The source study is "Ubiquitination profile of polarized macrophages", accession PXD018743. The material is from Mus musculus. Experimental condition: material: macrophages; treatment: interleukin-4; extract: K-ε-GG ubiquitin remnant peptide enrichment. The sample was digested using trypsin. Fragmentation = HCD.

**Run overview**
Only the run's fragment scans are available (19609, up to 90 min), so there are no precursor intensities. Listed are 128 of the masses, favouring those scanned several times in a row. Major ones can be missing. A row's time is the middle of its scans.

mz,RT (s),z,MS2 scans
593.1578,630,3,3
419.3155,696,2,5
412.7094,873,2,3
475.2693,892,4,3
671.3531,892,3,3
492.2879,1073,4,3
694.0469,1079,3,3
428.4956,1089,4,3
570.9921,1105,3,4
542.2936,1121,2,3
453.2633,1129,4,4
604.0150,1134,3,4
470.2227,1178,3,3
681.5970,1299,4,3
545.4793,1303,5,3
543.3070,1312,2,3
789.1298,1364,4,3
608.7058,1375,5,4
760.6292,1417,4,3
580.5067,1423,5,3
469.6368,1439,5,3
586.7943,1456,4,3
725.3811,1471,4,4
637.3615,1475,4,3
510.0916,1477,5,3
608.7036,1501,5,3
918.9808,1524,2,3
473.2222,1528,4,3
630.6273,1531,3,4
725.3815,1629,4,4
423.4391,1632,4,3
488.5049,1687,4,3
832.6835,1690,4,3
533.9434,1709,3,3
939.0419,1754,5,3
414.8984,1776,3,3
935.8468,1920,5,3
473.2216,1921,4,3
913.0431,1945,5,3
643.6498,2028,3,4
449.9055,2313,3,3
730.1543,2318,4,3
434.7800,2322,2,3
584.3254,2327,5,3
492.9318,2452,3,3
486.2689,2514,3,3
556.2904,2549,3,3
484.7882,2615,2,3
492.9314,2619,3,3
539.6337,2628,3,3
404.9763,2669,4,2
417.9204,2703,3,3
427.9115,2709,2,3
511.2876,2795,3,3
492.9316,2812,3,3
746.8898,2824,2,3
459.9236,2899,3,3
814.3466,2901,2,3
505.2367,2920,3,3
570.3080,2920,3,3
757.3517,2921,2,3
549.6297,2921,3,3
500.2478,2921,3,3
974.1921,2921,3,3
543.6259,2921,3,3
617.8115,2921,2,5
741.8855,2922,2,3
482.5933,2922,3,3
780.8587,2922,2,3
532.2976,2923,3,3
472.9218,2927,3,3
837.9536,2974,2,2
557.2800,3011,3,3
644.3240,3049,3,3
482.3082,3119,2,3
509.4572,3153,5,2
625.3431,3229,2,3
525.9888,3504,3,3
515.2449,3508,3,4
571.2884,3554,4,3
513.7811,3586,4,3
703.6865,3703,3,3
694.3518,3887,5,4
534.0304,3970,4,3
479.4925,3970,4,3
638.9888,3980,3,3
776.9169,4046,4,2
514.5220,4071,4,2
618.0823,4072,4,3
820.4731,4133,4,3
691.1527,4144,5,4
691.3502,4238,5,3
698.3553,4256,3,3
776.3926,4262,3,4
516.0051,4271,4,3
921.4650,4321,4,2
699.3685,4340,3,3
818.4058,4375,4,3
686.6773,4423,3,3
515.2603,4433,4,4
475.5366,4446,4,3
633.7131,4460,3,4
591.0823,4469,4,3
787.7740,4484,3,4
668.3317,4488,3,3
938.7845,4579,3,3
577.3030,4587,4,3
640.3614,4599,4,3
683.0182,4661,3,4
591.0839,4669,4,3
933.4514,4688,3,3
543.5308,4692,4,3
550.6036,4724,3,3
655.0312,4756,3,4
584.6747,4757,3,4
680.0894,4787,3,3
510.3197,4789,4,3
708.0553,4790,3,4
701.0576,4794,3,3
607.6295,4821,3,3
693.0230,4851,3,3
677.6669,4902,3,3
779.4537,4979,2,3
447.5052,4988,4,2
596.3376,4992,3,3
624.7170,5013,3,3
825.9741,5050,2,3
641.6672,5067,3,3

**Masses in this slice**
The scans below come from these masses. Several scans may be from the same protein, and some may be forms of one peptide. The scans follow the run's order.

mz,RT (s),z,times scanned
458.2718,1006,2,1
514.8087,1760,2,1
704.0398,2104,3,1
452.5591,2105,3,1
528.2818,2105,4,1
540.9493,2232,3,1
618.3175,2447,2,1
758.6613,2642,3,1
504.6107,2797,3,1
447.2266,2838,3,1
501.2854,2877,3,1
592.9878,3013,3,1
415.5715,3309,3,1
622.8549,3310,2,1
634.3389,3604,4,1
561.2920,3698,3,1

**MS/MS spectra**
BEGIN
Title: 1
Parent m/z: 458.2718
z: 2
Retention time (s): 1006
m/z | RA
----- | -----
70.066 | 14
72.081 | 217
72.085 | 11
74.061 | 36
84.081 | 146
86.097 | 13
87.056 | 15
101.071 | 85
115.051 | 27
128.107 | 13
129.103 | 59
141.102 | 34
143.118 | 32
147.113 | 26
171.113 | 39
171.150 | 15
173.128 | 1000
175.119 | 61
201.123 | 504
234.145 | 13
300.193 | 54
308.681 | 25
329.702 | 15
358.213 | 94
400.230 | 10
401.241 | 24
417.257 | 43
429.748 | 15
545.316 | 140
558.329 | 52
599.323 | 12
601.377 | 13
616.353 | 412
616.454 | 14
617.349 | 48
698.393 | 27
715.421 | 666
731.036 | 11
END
Sequence: TVVAQK[GG]R (secure)
Explained peaks: 175.119 (y1); 417.257 (y2); 545.316 (y3); 616.353 (y4); 308.681 (y4²⁺); 715.421 (y5); 358.213 (y5²⁺); 201.123 (b2); 300.193 (b3); 400.230 (y2-NH3); 599.323 (y4-NH3); 698.393 (y5-NH3); 74.061 (a1); 173.128 (a2); 143.118 (internal VA-CO); 171.113 (internal VA); 72.081 (imm V); 101.071 (imm Q)

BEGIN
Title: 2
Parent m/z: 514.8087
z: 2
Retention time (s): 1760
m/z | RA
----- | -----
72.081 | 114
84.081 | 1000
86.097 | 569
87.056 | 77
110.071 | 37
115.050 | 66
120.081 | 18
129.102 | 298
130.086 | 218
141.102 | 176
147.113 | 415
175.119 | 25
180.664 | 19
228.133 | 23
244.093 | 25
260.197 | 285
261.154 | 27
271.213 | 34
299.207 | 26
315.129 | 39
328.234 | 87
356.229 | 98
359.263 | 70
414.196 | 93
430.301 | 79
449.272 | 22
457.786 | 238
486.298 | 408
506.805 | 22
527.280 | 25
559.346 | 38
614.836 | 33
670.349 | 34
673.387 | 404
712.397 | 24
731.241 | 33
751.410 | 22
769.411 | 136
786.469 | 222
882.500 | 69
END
Sequence: K[GG]LNEAVIK (secure)
Explained peaks: 147.113 (y1); 260.197 (y2); 359.263 (y3); 430.301 (y4); 559.346 (y5); 673.387 (y6); 786.469 (y7); 356.229 (b2); 670.349 (b5); 769.411 (b6); 882.500 (b7); 129.102 (y1-H2O); 130.086 (y1-NH3); 751.410 (b6-H2O); 328.234 (a2); 228.133 (internal LN); 244.093 (internal NE); 315.129 (internal NEA); 414.196 (internal NEAV); 72.081 (imm V); 84.081 (imm K-NH3); 86.097 (imm L/I); 87.056 (imm N)

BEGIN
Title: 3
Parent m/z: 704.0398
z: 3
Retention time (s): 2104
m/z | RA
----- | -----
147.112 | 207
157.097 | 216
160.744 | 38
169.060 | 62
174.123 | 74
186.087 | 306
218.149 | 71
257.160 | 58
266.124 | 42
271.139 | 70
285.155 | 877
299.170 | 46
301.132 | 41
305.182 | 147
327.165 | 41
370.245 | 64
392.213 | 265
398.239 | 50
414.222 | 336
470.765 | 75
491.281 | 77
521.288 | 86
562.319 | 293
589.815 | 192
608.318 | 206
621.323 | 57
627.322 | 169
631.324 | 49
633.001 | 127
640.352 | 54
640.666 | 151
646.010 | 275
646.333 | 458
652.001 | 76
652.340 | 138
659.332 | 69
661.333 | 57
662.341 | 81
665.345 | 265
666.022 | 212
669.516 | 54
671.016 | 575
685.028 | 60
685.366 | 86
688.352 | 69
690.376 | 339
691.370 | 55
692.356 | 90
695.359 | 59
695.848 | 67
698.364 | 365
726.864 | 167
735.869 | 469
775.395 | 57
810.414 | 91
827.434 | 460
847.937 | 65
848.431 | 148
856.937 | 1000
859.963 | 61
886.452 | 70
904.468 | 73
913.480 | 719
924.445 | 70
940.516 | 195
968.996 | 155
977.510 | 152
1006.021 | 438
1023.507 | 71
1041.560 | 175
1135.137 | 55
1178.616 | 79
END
Sequence: VGQIK[GG]EYHTLHQAVSSAK (secure)
Explained peaks: 147.112 (y1); 218.149 (y2); 305.182 (y3); 392.213 (y4); 491.281 (y5); 562.319 (y6); 690.376 (y7); 827.434 (y8); 414.222 (y8²⁺); 940.516 (y9); 470.765 (y9²⁺); 1041.560 (y10); 521.288 (y10²⁺); 1178.616 (y11); 589.815 (y11²⁺); 735.869 (y13²⁺); 856.937 (y14²⁺); 913.480 (y15²⁺); 977.510 (y16²⁺); 1006.021 (y17²⁺); 671.016 (y17³⁺); 157.097 (b2); 285.155 (b3); 398.239 (b4); 810.414 (b13²⁺); 662.341 (y12-H2O²⁺); 726.864 (y13-H2O²⁺); 847.937 (y14-H2O²⁺); 848.431 (y14-NH3²⁺); 904.468 (y15-H2O²⁺); 968.996 (y16-NH3²⁺); 257.160 (a3); 370.245 (a4); 698.364 (parent-NH3³⁺); 186.087 (internal GQ); 266.124 (internal HQ); 299.170 (internal GQI)

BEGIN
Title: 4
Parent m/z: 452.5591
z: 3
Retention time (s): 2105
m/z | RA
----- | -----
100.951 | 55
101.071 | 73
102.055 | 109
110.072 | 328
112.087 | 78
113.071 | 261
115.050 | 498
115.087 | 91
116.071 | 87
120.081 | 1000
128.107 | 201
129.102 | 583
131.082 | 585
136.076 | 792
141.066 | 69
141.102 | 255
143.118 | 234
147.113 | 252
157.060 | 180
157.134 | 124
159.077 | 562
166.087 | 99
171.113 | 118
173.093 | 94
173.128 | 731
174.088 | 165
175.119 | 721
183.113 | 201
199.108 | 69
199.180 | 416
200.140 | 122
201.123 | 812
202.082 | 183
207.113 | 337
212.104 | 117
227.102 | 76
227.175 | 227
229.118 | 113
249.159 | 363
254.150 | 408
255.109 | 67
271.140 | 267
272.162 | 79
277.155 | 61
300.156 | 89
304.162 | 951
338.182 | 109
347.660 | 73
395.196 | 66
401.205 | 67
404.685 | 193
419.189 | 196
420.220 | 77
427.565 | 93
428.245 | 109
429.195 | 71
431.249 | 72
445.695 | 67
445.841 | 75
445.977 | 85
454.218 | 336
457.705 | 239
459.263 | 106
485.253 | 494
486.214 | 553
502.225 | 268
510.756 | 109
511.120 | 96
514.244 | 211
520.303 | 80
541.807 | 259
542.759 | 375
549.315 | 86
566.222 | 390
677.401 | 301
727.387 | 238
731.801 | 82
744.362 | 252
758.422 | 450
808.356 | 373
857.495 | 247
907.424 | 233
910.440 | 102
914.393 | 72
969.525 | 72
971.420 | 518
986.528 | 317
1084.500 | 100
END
Sequence: ASLLYK[GG]M[Oxidation]DER (secure)
Explained peaks: 175.119 (y1); 304.162 (y2); 419.189 (y3); 566.222 (y4); 808.356 (y5); 404.685 (y5²⁺); 971.420 (y6); 486.214 (y6²⁺); 1084.500 (y7); 542.759 (y7²⁺); 159.077 (b2); 272.162 (b3); 502.225 (y4-CH4SO); 744.362 (y5-CH4SO); 907.424 (y6-CH4SO); 454.218 (y6-CH4SO²⁺); 510.756 (y7-CH4SO²⁺); 141.066 (b2-H2O); 254.150 (b3-H2O); 131.082 (a2); 102.055 (imm E); 112.087 (imm R-NH3); 136.076 (imm Y)

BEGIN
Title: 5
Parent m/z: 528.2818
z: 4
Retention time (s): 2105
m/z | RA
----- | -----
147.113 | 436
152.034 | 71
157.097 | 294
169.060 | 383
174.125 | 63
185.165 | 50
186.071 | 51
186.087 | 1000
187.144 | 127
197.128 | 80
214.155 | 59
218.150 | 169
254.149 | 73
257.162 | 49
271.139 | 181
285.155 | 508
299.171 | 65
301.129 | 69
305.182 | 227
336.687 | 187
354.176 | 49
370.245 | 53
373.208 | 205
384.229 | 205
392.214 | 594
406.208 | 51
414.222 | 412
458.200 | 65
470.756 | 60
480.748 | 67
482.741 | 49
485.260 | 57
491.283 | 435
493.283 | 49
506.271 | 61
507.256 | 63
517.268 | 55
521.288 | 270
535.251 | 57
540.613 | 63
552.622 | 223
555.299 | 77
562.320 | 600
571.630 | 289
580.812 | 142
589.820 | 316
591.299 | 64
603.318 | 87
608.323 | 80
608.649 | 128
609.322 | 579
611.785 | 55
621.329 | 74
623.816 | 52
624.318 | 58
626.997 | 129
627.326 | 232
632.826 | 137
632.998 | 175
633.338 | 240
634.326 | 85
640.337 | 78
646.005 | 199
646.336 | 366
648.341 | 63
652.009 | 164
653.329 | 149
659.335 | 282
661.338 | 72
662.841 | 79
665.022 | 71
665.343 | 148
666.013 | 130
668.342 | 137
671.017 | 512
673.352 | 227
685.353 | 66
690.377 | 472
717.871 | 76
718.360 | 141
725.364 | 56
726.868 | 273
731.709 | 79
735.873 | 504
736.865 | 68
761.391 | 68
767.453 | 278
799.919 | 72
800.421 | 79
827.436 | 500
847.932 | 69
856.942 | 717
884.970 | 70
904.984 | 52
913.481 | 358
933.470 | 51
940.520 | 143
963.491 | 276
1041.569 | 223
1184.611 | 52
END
The same neutral mass as scan 3, at another charge and at about the same time. Shared peaks include scan 3's y9, y10, y10²⁺, y11²⁺, y13²⁺, y14²⁺, y15²⁺ and y17³⁺.
Sequence: VGQIK[GG]EYHTLHQAVSSAK (secure)
Explained peaks: 147.113 (y1); 218.150 (y2); 305.182 (y3); 392.214 (y4); 491.283 (y5); 562.320 (y6); 690.377 (y7); 827.436 (y8); 414.222 (y8²⁺); 940.520 (y9); 1041.569 (y10); 521.288 (y10²⁺); 589.820 (y11²⁺); 735.873 (y13²⁺); 856.942 (y14²⁺); 571.630 (y14³⁺); 913.481 (y15²⁺); 609.322 (y15³⁺); 652.009 (y16³⁺); 671.017 (y17³⁺); 157.097 (b2); 285.155 (b3); 540.613 (b13³⁺); 673.352 (y7-NH3); 336.687 (y7-H2O²⁺); 580.812 (y11-H2O²⁺); 662.841 (y12-NH3²⁺); 726.868 (y13-H2O²⁺); 847.932 (y14-H2O²⁺); 633.338 (b10-H2O²⁺); 257.162 (a3); 186.087 (internal GQ); 299.171 (internal GQI); 301.129 (internal YH); 535.251 (internal K[GG]EY)

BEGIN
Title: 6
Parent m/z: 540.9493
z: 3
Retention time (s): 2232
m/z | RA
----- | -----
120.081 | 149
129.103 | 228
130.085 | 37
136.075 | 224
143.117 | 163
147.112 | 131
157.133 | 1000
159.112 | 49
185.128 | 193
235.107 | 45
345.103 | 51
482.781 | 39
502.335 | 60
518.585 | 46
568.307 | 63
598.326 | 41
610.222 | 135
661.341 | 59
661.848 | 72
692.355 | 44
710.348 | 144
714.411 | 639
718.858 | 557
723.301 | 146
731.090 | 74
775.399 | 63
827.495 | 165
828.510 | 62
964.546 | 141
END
Sequence: ALDNDQHLPDK[GG]LK (secure)
Explained peaks: 147.112 (y1); 502.335 (y3); 714.411 (y5); 827.495 (y6); 964.546 (y7); 482.781 (y7²⁺); 661.341 (y10²⁺); 718.858 (y11²⁺); 775.399 (y12²⁺); 185.128 (b2); 129.103 (y1-H2O); 130.085 (y1-NH3); 710.348 (y11-NH3²⁺); 157.133 (a2); 345.103 (internal DND); 568.307 (internal LPDK[GG]); 661.848 (y10²⁺ 13C)

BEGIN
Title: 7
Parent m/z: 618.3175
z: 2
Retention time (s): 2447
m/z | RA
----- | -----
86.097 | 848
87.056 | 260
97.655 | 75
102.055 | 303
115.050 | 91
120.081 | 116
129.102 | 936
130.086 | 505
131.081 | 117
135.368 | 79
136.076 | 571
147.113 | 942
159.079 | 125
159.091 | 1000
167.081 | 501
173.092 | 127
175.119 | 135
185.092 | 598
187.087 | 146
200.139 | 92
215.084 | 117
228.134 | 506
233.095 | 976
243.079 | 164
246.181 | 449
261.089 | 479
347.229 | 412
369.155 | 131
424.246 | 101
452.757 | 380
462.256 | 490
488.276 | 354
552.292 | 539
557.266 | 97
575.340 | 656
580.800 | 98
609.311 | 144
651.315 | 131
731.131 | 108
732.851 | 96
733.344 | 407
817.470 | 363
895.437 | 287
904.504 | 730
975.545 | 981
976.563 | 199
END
Sequence: EMASK[GG]LDSLK (secure)
Explained peaks: 147.113 (y1); 347.229 (y3); 462.256 (y4); 575.340 (y5); 817.470 (y6); 904.504 (y7); 452.757 (y7²⁺); 975.545 (y8); 488.276 (y8²⁺); 261.089 (b2); 129.102 (y1-H2O); 130.086 (y1-NH3); 243.079 (b2-H2O); 102.055 (a1); 233.095 (a2); 609.311 (parent-H2O²⁺); 86.097 (imm L/I)

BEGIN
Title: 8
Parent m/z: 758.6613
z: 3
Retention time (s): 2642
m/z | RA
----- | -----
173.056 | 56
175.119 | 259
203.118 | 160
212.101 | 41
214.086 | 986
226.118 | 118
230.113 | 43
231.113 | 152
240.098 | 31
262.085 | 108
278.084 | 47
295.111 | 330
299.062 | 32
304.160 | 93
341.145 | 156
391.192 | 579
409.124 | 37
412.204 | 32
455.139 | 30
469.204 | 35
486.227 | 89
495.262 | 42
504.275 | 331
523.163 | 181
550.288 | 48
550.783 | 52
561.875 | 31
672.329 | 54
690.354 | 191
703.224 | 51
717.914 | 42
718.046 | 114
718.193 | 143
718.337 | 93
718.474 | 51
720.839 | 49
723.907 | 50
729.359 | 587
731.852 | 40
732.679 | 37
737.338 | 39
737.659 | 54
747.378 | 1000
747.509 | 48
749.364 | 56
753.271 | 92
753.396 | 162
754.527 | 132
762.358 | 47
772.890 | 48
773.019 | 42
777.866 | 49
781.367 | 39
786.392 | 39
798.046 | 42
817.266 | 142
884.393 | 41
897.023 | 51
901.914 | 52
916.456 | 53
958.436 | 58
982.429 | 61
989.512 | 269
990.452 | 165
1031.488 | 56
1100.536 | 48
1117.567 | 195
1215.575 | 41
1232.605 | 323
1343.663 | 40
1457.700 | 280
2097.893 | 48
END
Sequence: FM[Oxidation]C[Carbamidomethyl]TM[Oxidation]NPQDQK[GG]GWISER (secure)
Explained peaks: 175.119 (y1); 304.160 (y2); 391.192 (y3); 504.275 (y4); 690.354 (y5); 747.378 (y6); 989.512 (y7); 495.262 (y7²⁺); 1117.567 (y8); 1232.605 (y9); 1457.700 (y11); 729.359 (y11²⁺); 786.392 (y12²⁺); 990.452 (y15²⁺); 295.111 (b2); 455.139 (b3); 703.224 (b5); 817.266 (b6); 1100.536 (y8-NH3); 550.288 (y8-H2O²⁺); 550.783 (y8-NH3²⁺); 1215.575 (y9-NH3); 672.329 (y10-NH3²⁺); 720.839 (y11-NH3²⁺); 777.866 (y12-NH3²⁺); 901.914 (y14-NH3²⁺); 958.436 (y15-CH4SO²⁺); 231.113 (b2-CH4SO); 753.271 (b6-CH4SO); 212.101 (internal NP); 226.118 (internal PQ); 262.085 (internal C[Carbamidomethyl]T); 341.145 (internal PQD); 409.124 (internal M[Oxidation]C[Carbamidomethyl]T); 469.204 (internal PQDQ); 486.227 (internal DQK[GG]); 523.163 (internal C[Carbamidomethyl]TM[Oxidation]N)

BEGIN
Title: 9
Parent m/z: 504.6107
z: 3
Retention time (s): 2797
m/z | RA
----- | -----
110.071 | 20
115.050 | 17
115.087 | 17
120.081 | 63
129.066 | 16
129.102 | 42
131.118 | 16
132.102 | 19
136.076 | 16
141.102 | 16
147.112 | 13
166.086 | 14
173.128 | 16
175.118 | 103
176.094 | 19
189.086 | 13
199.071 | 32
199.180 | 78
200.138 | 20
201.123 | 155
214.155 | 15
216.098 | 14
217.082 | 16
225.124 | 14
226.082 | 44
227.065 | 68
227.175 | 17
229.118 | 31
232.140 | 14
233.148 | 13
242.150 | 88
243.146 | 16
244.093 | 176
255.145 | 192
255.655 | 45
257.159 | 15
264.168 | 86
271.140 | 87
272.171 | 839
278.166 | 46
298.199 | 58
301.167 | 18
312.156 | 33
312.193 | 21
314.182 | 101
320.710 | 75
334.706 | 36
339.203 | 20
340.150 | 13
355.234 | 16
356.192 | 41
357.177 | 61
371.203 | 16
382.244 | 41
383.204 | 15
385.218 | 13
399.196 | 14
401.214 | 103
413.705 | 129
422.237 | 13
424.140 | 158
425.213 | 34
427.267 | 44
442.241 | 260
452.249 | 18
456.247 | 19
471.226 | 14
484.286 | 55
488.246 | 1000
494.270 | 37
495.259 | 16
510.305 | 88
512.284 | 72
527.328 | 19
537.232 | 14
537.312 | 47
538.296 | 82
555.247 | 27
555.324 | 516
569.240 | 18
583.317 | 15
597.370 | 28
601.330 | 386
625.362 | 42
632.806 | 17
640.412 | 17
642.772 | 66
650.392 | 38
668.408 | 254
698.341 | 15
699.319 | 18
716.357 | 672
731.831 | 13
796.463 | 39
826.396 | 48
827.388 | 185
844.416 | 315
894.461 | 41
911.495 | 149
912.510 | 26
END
Sequence: AK[GG]QLLQDISEPR (secure)
Explained peaks: 175.118 (y1); 272.171 (y2); 401.214 (y3); 488.246 (y4); 601.330 (y5); 301.167 (y5²⁺); 716.357 (y6); 844.416 (y7); 314.182 (b2); 442.241 (b3); 555.324 (b4); 278.166 (b4²⁺); 668.408 (b5); 334.706 (b5²⁺); 796.463 (b6); 911.495 (b7); 456.247 (b7²⁺); 255.145 (y2-NH3); 383.204 (y3-H2O); 583.317 (y5-H2O); 698.341 (y6-H2O); 826.396 (y7-H2O); 827.388 (y7-NH3); 413.705 (y7-H2O²⁺); 425.213 (b3-NH3); 537.312 (b4-H2O); 538.296 (b4-NH3); 650.392 (b5-H2O); 894.461 (b7-NH3); 527.328 (a4); 640.412 (a5); 173.128 (internal IS-CO); 189.086 (internal SE-CO); 199.071 (internal SE-H2O); 199.180 (internal LL-CO); 201.123 (internal IS); 214.155 (internal QL-CO); 216.098 (internal QD-CO); 217.082 (internal SE); 227.175 (internal LL); 229.118 (internal DI); 242.150 (internal QL); 244.093 (internal QD); 355.234 (internal QLL); 357.177 (internal LQD); 371.203 (internal K[GG]Q); 484.286 (internal K[GG]QL); 597.370 (internal K[GG]QLL)

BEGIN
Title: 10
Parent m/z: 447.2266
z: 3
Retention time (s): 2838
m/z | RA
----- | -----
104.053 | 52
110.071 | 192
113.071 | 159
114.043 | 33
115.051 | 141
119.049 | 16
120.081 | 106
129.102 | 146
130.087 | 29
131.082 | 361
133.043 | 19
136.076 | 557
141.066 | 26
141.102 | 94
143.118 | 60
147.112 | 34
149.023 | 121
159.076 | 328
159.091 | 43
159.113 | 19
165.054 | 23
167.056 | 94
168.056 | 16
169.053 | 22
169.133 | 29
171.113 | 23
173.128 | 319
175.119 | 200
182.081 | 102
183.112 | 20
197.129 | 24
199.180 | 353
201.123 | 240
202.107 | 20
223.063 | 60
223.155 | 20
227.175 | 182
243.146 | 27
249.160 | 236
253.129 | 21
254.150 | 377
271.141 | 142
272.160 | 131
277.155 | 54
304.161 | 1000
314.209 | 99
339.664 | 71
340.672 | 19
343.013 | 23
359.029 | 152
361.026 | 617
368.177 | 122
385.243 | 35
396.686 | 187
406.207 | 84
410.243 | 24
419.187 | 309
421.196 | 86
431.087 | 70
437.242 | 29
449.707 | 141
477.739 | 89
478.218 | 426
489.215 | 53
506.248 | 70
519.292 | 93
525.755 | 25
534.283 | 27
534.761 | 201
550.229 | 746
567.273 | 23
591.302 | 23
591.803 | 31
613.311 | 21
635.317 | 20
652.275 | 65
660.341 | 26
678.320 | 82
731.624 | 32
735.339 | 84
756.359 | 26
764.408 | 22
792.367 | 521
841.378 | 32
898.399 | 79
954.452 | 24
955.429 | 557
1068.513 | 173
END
Relative to scan 4, this peptide measures about 16.00 Da lighter. Shared peaks include scan 4's b2, b3, y1, y2 and y3. Shifted by that mass, divided by the ion's charge: that scan's y4 to 550.229, y5 to 792.367, y5²⁺ to 396.686, y6 to 955.429, y6²⁺ to 478.218.
Sequence: ASLLYK[GG]MDER (secure)
Explained peaks: 175.119 (y1); 304.161 (y2); 419.187 (y3); 550.229 (y4); 792.367 (y5); 396.686 (y5²⁺); 955.429 (y6); 478.218 (y6²⁺); 1068.513 (y7); 534.761 (y7²⁺); 591.302 (y8²⁺); 159.076 (b2); 272.160 (b3); 385.243 (b4); 525.755 (y7-H2O²⁺); 141.066 (b2-H2O); 254.150 (b3-H2O); 131.082 (a2); 173.128 (internal SL-CO); 183.112 (internal SL-H2O); 199.180 (internal LL-CO); 201.123 (internal SL); 227.175 (internal LL); 249.160 (internal LY-CO); 277.155 (internal LY); 314.209 (internal SLL); 406.207 (internal YK[GG]); 489.215 (internal K[GG]MD); 519.292 (internal LYK[GG]); 652.275 (internal YK[GG]MD); 104.053 (imm M); 136.076 (imm Y); 591.803 (y8²⁺ 13C)

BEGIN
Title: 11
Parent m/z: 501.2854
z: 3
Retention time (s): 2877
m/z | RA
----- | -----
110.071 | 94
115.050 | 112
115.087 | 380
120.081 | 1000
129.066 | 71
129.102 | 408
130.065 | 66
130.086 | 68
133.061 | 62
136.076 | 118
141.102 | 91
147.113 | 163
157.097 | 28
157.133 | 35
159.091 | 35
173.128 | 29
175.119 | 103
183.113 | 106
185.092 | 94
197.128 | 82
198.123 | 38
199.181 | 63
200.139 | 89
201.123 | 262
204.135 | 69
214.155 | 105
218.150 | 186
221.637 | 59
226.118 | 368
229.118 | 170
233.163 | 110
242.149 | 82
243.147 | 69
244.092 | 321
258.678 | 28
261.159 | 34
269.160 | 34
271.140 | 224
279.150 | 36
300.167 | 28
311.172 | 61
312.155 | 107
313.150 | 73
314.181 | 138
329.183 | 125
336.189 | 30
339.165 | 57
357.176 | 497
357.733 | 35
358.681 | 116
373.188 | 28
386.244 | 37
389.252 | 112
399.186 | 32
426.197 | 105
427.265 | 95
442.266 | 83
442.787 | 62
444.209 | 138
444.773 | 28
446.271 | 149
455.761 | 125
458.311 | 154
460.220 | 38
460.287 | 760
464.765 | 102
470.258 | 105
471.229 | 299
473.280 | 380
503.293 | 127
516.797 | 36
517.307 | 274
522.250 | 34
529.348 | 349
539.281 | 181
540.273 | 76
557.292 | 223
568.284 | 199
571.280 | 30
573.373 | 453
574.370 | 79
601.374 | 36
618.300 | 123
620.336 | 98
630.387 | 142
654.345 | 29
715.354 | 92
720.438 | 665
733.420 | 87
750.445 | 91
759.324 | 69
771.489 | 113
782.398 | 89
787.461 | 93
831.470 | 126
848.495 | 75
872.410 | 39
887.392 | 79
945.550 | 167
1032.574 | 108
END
Sequence: LDQISPQFIK[GG]AK (secure)
Explained peaks: 147.113 (y1); 218.150 (y2); 460.287 (y3); 573.373 (y4); 720.438 (y5); 848.495 (y6); 945.550 (y7); 473.280 (y7²⁺); 1032.574 (y8); 516.797 (y8²⁺); 229.118 (b2); 357.176 (b3); 470.258 (b4); 557.292 (b5); 654.345 (b6); 782.398 (b7); 129.102 (y1-H2O); 130.086 (y1-NH3); 200.139 (y2-H2O); 831.470 (y6-NH3); 464.765 (y7-NH3²⁺); 339.165 (b3-H2O); 539.281 (b5-H2O); 540.273 (b5-NH3); 201.123 (a2); 329.183 (a3); 442.266 (a4); 157.097 (internal SP-CO); 185.092 (internal SP); 198.123 (internal PQ-CO); 214.155 (internal QI-CO); 226.118 (internal PQ); 233.163 (internal FI-CO); 242.149 (internal QI); 244.092 (internal DQ); 261.159 (internal FI); 313.150 (internal SPQ); 314.181 (internal K[GG]A); 373.188 (internal PQF); 427.265 (internal IK[GG]A); 444.209 (internal DQIS); 460.220 (internal SPQF); 503.293 (internal FIK[GG]); 120.081 (imm F)

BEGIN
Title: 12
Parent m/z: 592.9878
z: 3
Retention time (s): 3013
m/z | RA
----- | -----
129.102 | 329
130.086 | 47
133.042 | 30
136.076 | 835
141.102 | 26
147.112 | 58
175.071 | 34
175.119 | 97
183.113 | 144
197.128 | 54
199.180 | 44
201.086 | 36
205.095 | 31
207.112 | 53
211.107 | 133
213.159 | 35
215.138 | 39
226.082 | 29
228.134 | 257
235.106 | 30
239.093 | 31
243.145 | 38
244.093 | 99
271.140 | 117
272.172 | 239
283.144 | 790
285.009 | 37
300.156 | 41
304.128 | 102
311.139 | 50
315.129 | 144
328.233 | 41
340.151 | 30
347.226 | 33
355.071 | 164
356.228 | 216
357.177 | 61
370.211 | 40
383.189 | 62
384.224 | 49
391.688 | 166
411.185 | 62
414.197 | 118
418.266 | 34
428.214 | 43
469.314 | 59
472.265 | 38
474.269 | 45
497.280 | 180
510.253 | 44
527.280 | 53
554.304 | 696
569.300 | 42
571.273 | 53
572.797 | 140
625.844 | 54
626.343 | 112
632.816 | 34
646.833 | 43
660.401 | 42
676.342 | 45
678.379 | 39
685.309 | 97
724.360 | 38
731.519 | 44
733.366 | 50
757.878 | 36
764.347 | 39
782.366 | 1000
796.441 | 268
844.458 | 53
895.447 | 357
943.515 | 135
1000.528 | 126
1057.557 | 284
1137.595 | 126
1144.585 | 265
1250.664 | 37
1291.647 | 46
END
Sequence: LNEAVIK[GG]LPNSSSYK (secure)
Explained peaks: 147.112 (y1); 571.273 (y5); 685.309 (y6); 782.366 (y7); 391.688 (y7²⁺); 895.447 (y8); 1137.595 (y9); 569.300 (y9²⁺); 1250.664 (y10); 625.844 (y10²⁺); 228.134 (b2); 357.177 (b3); 428.214 (b4); 527.280 (b5); 129.102 (y1-H2O); 130.086 (y1-NH3); 764.347 (y7-H2O); 211.107 (b2-NH3); 340.151 (b3-NH3); 411.185 (b4-NH3); 510.253 (b5-NH3); 300.156 (internal EAV); 315.129 (internal NEA); 414.197 (internal NEAV); 469.314 (internal IK[GG]L); 136.076 (imm Y)

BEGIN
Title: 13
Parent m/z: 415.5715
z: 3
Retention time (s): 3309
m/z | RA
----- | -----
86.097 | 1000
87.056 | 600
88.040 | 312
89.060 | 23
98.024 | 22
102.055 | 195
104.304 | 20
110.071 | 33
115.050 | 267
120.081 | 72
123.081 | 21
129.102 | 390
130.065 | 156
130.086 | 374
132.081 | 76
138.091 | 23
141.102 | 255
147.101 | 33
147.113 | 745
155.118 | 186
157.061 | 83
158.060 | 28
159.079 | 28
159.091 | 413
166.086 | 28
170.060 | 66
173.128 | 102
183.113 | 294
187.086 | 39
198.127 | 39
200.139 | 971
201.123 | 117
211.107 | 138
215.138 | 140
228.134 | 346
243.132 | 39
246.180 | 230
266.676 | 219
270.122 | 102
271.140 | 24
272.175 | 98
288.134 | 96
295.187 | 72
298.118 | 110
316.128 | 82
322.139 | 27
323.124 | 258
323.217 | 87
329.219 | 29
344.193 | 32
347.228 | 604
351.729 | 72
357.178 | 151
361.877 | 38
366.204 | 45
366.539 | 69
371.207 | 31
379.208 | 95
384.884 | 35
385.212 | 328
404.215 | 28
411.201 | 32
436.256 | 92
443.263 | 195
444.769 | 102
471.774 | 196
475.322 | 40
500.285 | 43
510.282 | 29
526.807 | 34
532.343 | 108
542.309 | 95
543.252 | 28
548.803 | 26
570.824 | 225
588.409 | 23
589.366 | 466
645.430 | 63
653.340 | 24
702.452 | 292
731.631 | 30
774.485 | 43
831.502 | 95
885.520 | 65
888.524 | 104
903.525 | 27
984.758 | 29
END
Sequence: NLEWLK[GG]TVK (secure)
Explained peaks: 147.113 (y1); 246.180 (y2); 347.228 (y3); 589.366 (y4); 295.187 (y4²⁺); 702.452 (y5); 351.729 (y5²⁺); 888.524 (y6); 444.769 (y6²⁺); 228.134 (b2); 357.178 (b3); 543.252 (b4); 129.102 (y1-H2O); 130.086 (y1-NH3); 329.219 (y3-H2O); 436.256 (y6-NH3²⁺); 500.285 (y7-H2O²⁺); 211.107 (b2-NH3); 87.056 (a1); 200.139 (a2); 173.128 (internal TV-CO); 183.113 (internal TV-H2O); 201.123 (internal TV); 215.138 (internal LE-CO); 243.132 (internal LE); 288.134 (internal EW-CO); 298.118 (internal EW-H2O); 316.128 (internal EW); 344.193 (internal K[GG]T); 443.263 (internal K[GG]TV); 542.309 (internal WLK[GG]); 86.097 (imm L/I); 102.055 (imm E); 159.091 (imm W)

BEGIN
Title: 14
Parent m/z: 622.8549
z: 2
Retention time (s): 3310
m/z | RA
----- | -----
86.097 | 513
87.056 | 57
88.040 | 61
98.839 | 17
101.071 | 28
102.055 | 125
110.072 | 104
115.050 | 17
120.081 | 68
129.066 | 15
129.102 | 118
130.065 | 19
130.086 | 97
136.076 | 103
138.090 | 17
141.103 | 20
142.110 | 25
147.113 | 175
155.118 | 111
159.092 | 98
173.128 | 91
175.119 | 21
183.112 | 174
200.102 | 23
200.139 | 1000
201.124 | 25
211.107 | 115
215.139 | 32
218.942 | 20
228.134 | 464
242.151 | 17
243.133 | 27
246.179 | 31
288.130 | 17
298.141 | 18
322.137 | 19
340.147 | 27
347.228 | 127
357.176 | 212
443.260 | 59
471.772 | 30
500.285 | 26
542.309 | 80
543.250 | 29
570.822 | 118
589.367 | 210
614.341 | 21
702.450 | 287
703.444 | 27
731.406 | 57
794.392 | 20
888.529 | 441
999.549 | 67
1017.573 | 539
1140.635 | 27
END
The same neutral mass as scan 13, in a different charge state and at about the same time. The peaks in common include that scan's b3, b4, y1, y2, y3, y4, y5 and y6.
Sequence: NLEWLK[GG]TVK (secure)
Explained peaks: 147.113 (y1); 246.179 (y2); 347.228 (y3); 589.367 (y4); 702.450 (y5); 888.529 (y6); 1017.573 (y7); 228.134 (b2); 357.176 (b3); 543.250 (b4); 129.102 (y1-H2O); 130.086 (y1-NH3); 500.285 (y7-H2O²⁺); 211.107 (b2-NH3); 340.147 (b3-NH3); 87.056 (a1); 200.139 (a2); 614.341 (parent-NH3²⁺); 173.128 (internal TV-CO); 183.112 (internal TV-H2O); 201.124 (internal TV); 215.139 (internal LE-CO); 243.133 (internal LE); 443.260 (internal K[GG]TV); 542.309 (internal WLK[GG]); 86.097 (imm L/I); 102.055 (imm E); 159.092 (imm W)

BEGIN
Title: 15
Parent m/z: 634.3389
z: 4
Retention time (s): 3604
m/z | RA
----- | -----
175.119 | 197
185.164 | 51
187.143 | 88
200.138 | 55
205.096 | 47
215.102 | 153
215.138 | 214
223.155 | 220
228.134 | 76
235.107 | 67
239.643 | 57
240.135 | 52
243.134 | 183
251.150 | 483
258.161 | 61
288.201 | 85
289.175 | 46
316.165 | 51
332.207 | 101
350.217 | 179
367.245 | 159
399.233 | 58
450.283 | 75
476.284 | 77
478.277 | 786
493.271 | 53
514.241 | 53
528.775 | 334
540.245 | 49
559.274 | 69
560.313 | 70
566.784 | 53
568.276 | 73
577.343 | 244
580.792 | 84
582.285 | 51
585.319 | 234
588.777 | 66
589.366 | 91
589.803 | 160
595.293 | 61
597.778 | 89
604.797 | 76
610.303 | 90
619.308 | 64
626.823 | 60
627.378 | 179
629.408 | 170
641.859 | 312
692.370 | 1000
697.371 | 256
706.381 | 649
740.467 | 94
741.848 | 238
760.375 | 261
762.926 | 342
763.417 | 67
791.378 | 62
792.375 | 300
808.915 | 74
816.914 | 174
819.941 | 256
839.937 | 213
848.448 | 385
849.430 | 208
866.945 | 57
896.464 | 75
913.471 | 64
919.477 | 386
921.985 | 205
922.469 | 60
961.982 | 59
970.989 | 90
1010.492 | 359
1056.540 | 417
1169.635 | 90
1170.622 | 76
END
Sequence: HLVQVDFGNIEIIHSQDLSNKK (secure)
Explained peaks: 476.284 (y4); 589.366 (y5); 919.477 (y8); 1056.540 (y9); 528.775 (y9²⁺); 1169.635 (y10); 585.319 (y10²⁺); 641.859 (y11²⁺); 706.381 (y12²⁺); 762.926 (y13²⁺); 819.941 (y14²⁺); 848.448 (y15²⁺); 921.985 (y16²⁺); 251.150 (b2); 350.217 (b3); 478.277 (b4); 239.643 (b4²⁺); 577.343 (b5); 289.175 (b5²⁺); 692.370 (b6); 896.464 (b8); 1010.492 (b9); 626.823 (b11²⁺); 697.371 (y12-H2O²⁺); 839.937 (y15-NH3²⁺); 913.471 (y16-NH3²⁺); 970.989 (y17-NH3²⁺); 332.207 (b3-H2O); 560.313 (b5-NH3); 223.155 (a2); 450.283 (a4); 200.138 (internal VQ-CO); 205.096 (internal FG); 215.102 (internal VD); 215.138 (internal IE-CO); 228.134 (internal VQ); 243.134 (internal IE)

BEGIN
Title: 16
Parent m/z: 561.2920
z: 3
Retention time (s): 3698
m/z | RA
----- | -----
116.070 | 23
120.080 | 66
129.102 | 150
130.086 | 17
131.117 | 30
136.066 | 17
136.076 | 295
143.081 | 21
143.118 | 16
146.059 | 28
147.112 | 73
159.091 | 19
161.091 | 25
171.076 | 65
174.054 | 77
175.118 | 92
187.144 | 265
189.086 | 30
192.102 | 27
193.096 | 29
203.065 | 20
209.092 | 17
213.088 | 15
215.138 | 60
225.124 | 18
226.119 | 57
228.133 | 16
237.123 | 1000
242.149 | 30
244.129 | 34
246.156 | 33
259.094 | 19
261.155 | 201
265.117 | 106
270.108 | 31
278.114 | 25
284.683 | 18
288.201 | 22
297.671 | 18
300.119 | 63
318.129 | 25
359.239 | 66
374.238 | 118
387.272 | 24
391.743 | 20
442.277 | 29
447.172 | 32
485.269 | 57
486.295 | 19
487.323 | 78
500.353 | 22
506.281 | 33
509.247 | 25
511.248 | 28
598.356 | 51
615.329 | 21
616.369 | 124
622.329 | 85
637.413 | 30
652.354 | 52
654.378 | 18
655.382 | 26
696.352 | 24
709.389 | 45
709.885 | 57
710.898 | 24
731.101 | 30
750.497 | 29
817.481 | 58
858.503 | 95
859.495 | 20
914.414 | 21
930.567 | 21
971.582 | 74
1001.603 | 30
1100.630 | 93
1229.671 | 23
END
Sequence: TYSTEELK[GG]ELLNK (secure)
Explained peaks: 147.112 (y1); 261.155 (y2); 374.238 (y3); 487.323 (y4); 616.369 (y5); 858.503 (y6); 971.582 (y7); 486.295 (y7²⁺); 1100.630 (y8); 1229.671 (y9); 615.329 (y9²⁺); 709.389 (y11²⁺); 265.117 (b2); 129.102 (y1-H2O); 130.086 (y1-NH3); 244.129 (y2-NH3); 598.356 (y5-H2O); 237.123 (a2); 161.091 (internal ST-CO); 171.076 (internal ST-H2O); 189.086 (internal ST); 228.133 (internal LN); 259.094 (internal EE); 300.119 (internal STE-H2O); 318.129 (internal STE); 447.172 (internal STEE); 485.269 (internal ELK[GG]); 136.076 (imm Y); 709.885 (y11²⁺ 13C)

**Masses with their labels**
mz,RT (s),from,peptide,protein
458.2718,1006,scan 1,TVVAQK[GG]R,Rnf213
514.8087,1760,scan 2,K[GG]LNEAVIK,Rnf213
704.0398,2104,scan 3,VGQIK[GG]EYHTLHQAVSSAK,Rnf213
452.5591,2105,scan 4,ASLLYK[GG]M[Oxidation]DER,Rnf213
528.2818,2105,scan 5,VGQIK[GG]EYHTLHQAVSSAK,Rnf213
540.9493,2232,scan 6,ALDNDQHLPDK[GG]LK,Rnf213
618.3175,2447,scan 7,EMASK[GG]LDSLK,Rnf213
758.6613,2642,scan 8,FM[Oxidation]C[Carbamidomethyl]TM[Oxidation]NPQDQK[GG]GWISER,Rnf213
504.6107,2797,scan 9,AK[GG]QLLQDISEPR,Rnf213
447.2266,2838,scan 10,ASLLYK[GG]MDER,Rnf213
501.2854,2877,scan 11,LDQISPQFIK[GG]AK,Rnf213
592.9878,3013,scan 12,LNEAVIK[GG]LPNSSSYK,Rnf213
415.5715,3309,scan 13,NLEWLK[GG]TVK,Rnf213
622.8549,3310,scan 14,NLEWLK[GG]TVK,Rnf213
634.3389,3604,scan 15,HLVQVDFGNIEIIHSQDLSNKK,Rnf213
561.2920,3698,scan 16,TYSTEELK[GG]ELLNK,Rnf213

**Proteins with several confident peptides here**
- Scans 1, 2, 3, 4, 5, 6, 7, 8, 9, 10, 11, 12, 13, 14, 15 and 16: 13 peptides of E3 ubiquitin-protein ligase RNF213 (Rnf213, E9Q555). These scans cover residues 1146-1182, 1195-1204, 1286-1320, 1356-1377, 1436-1445, 1461-1473, 1478-1486, 1542-1554 and 1651-1657 of its 5148 residues.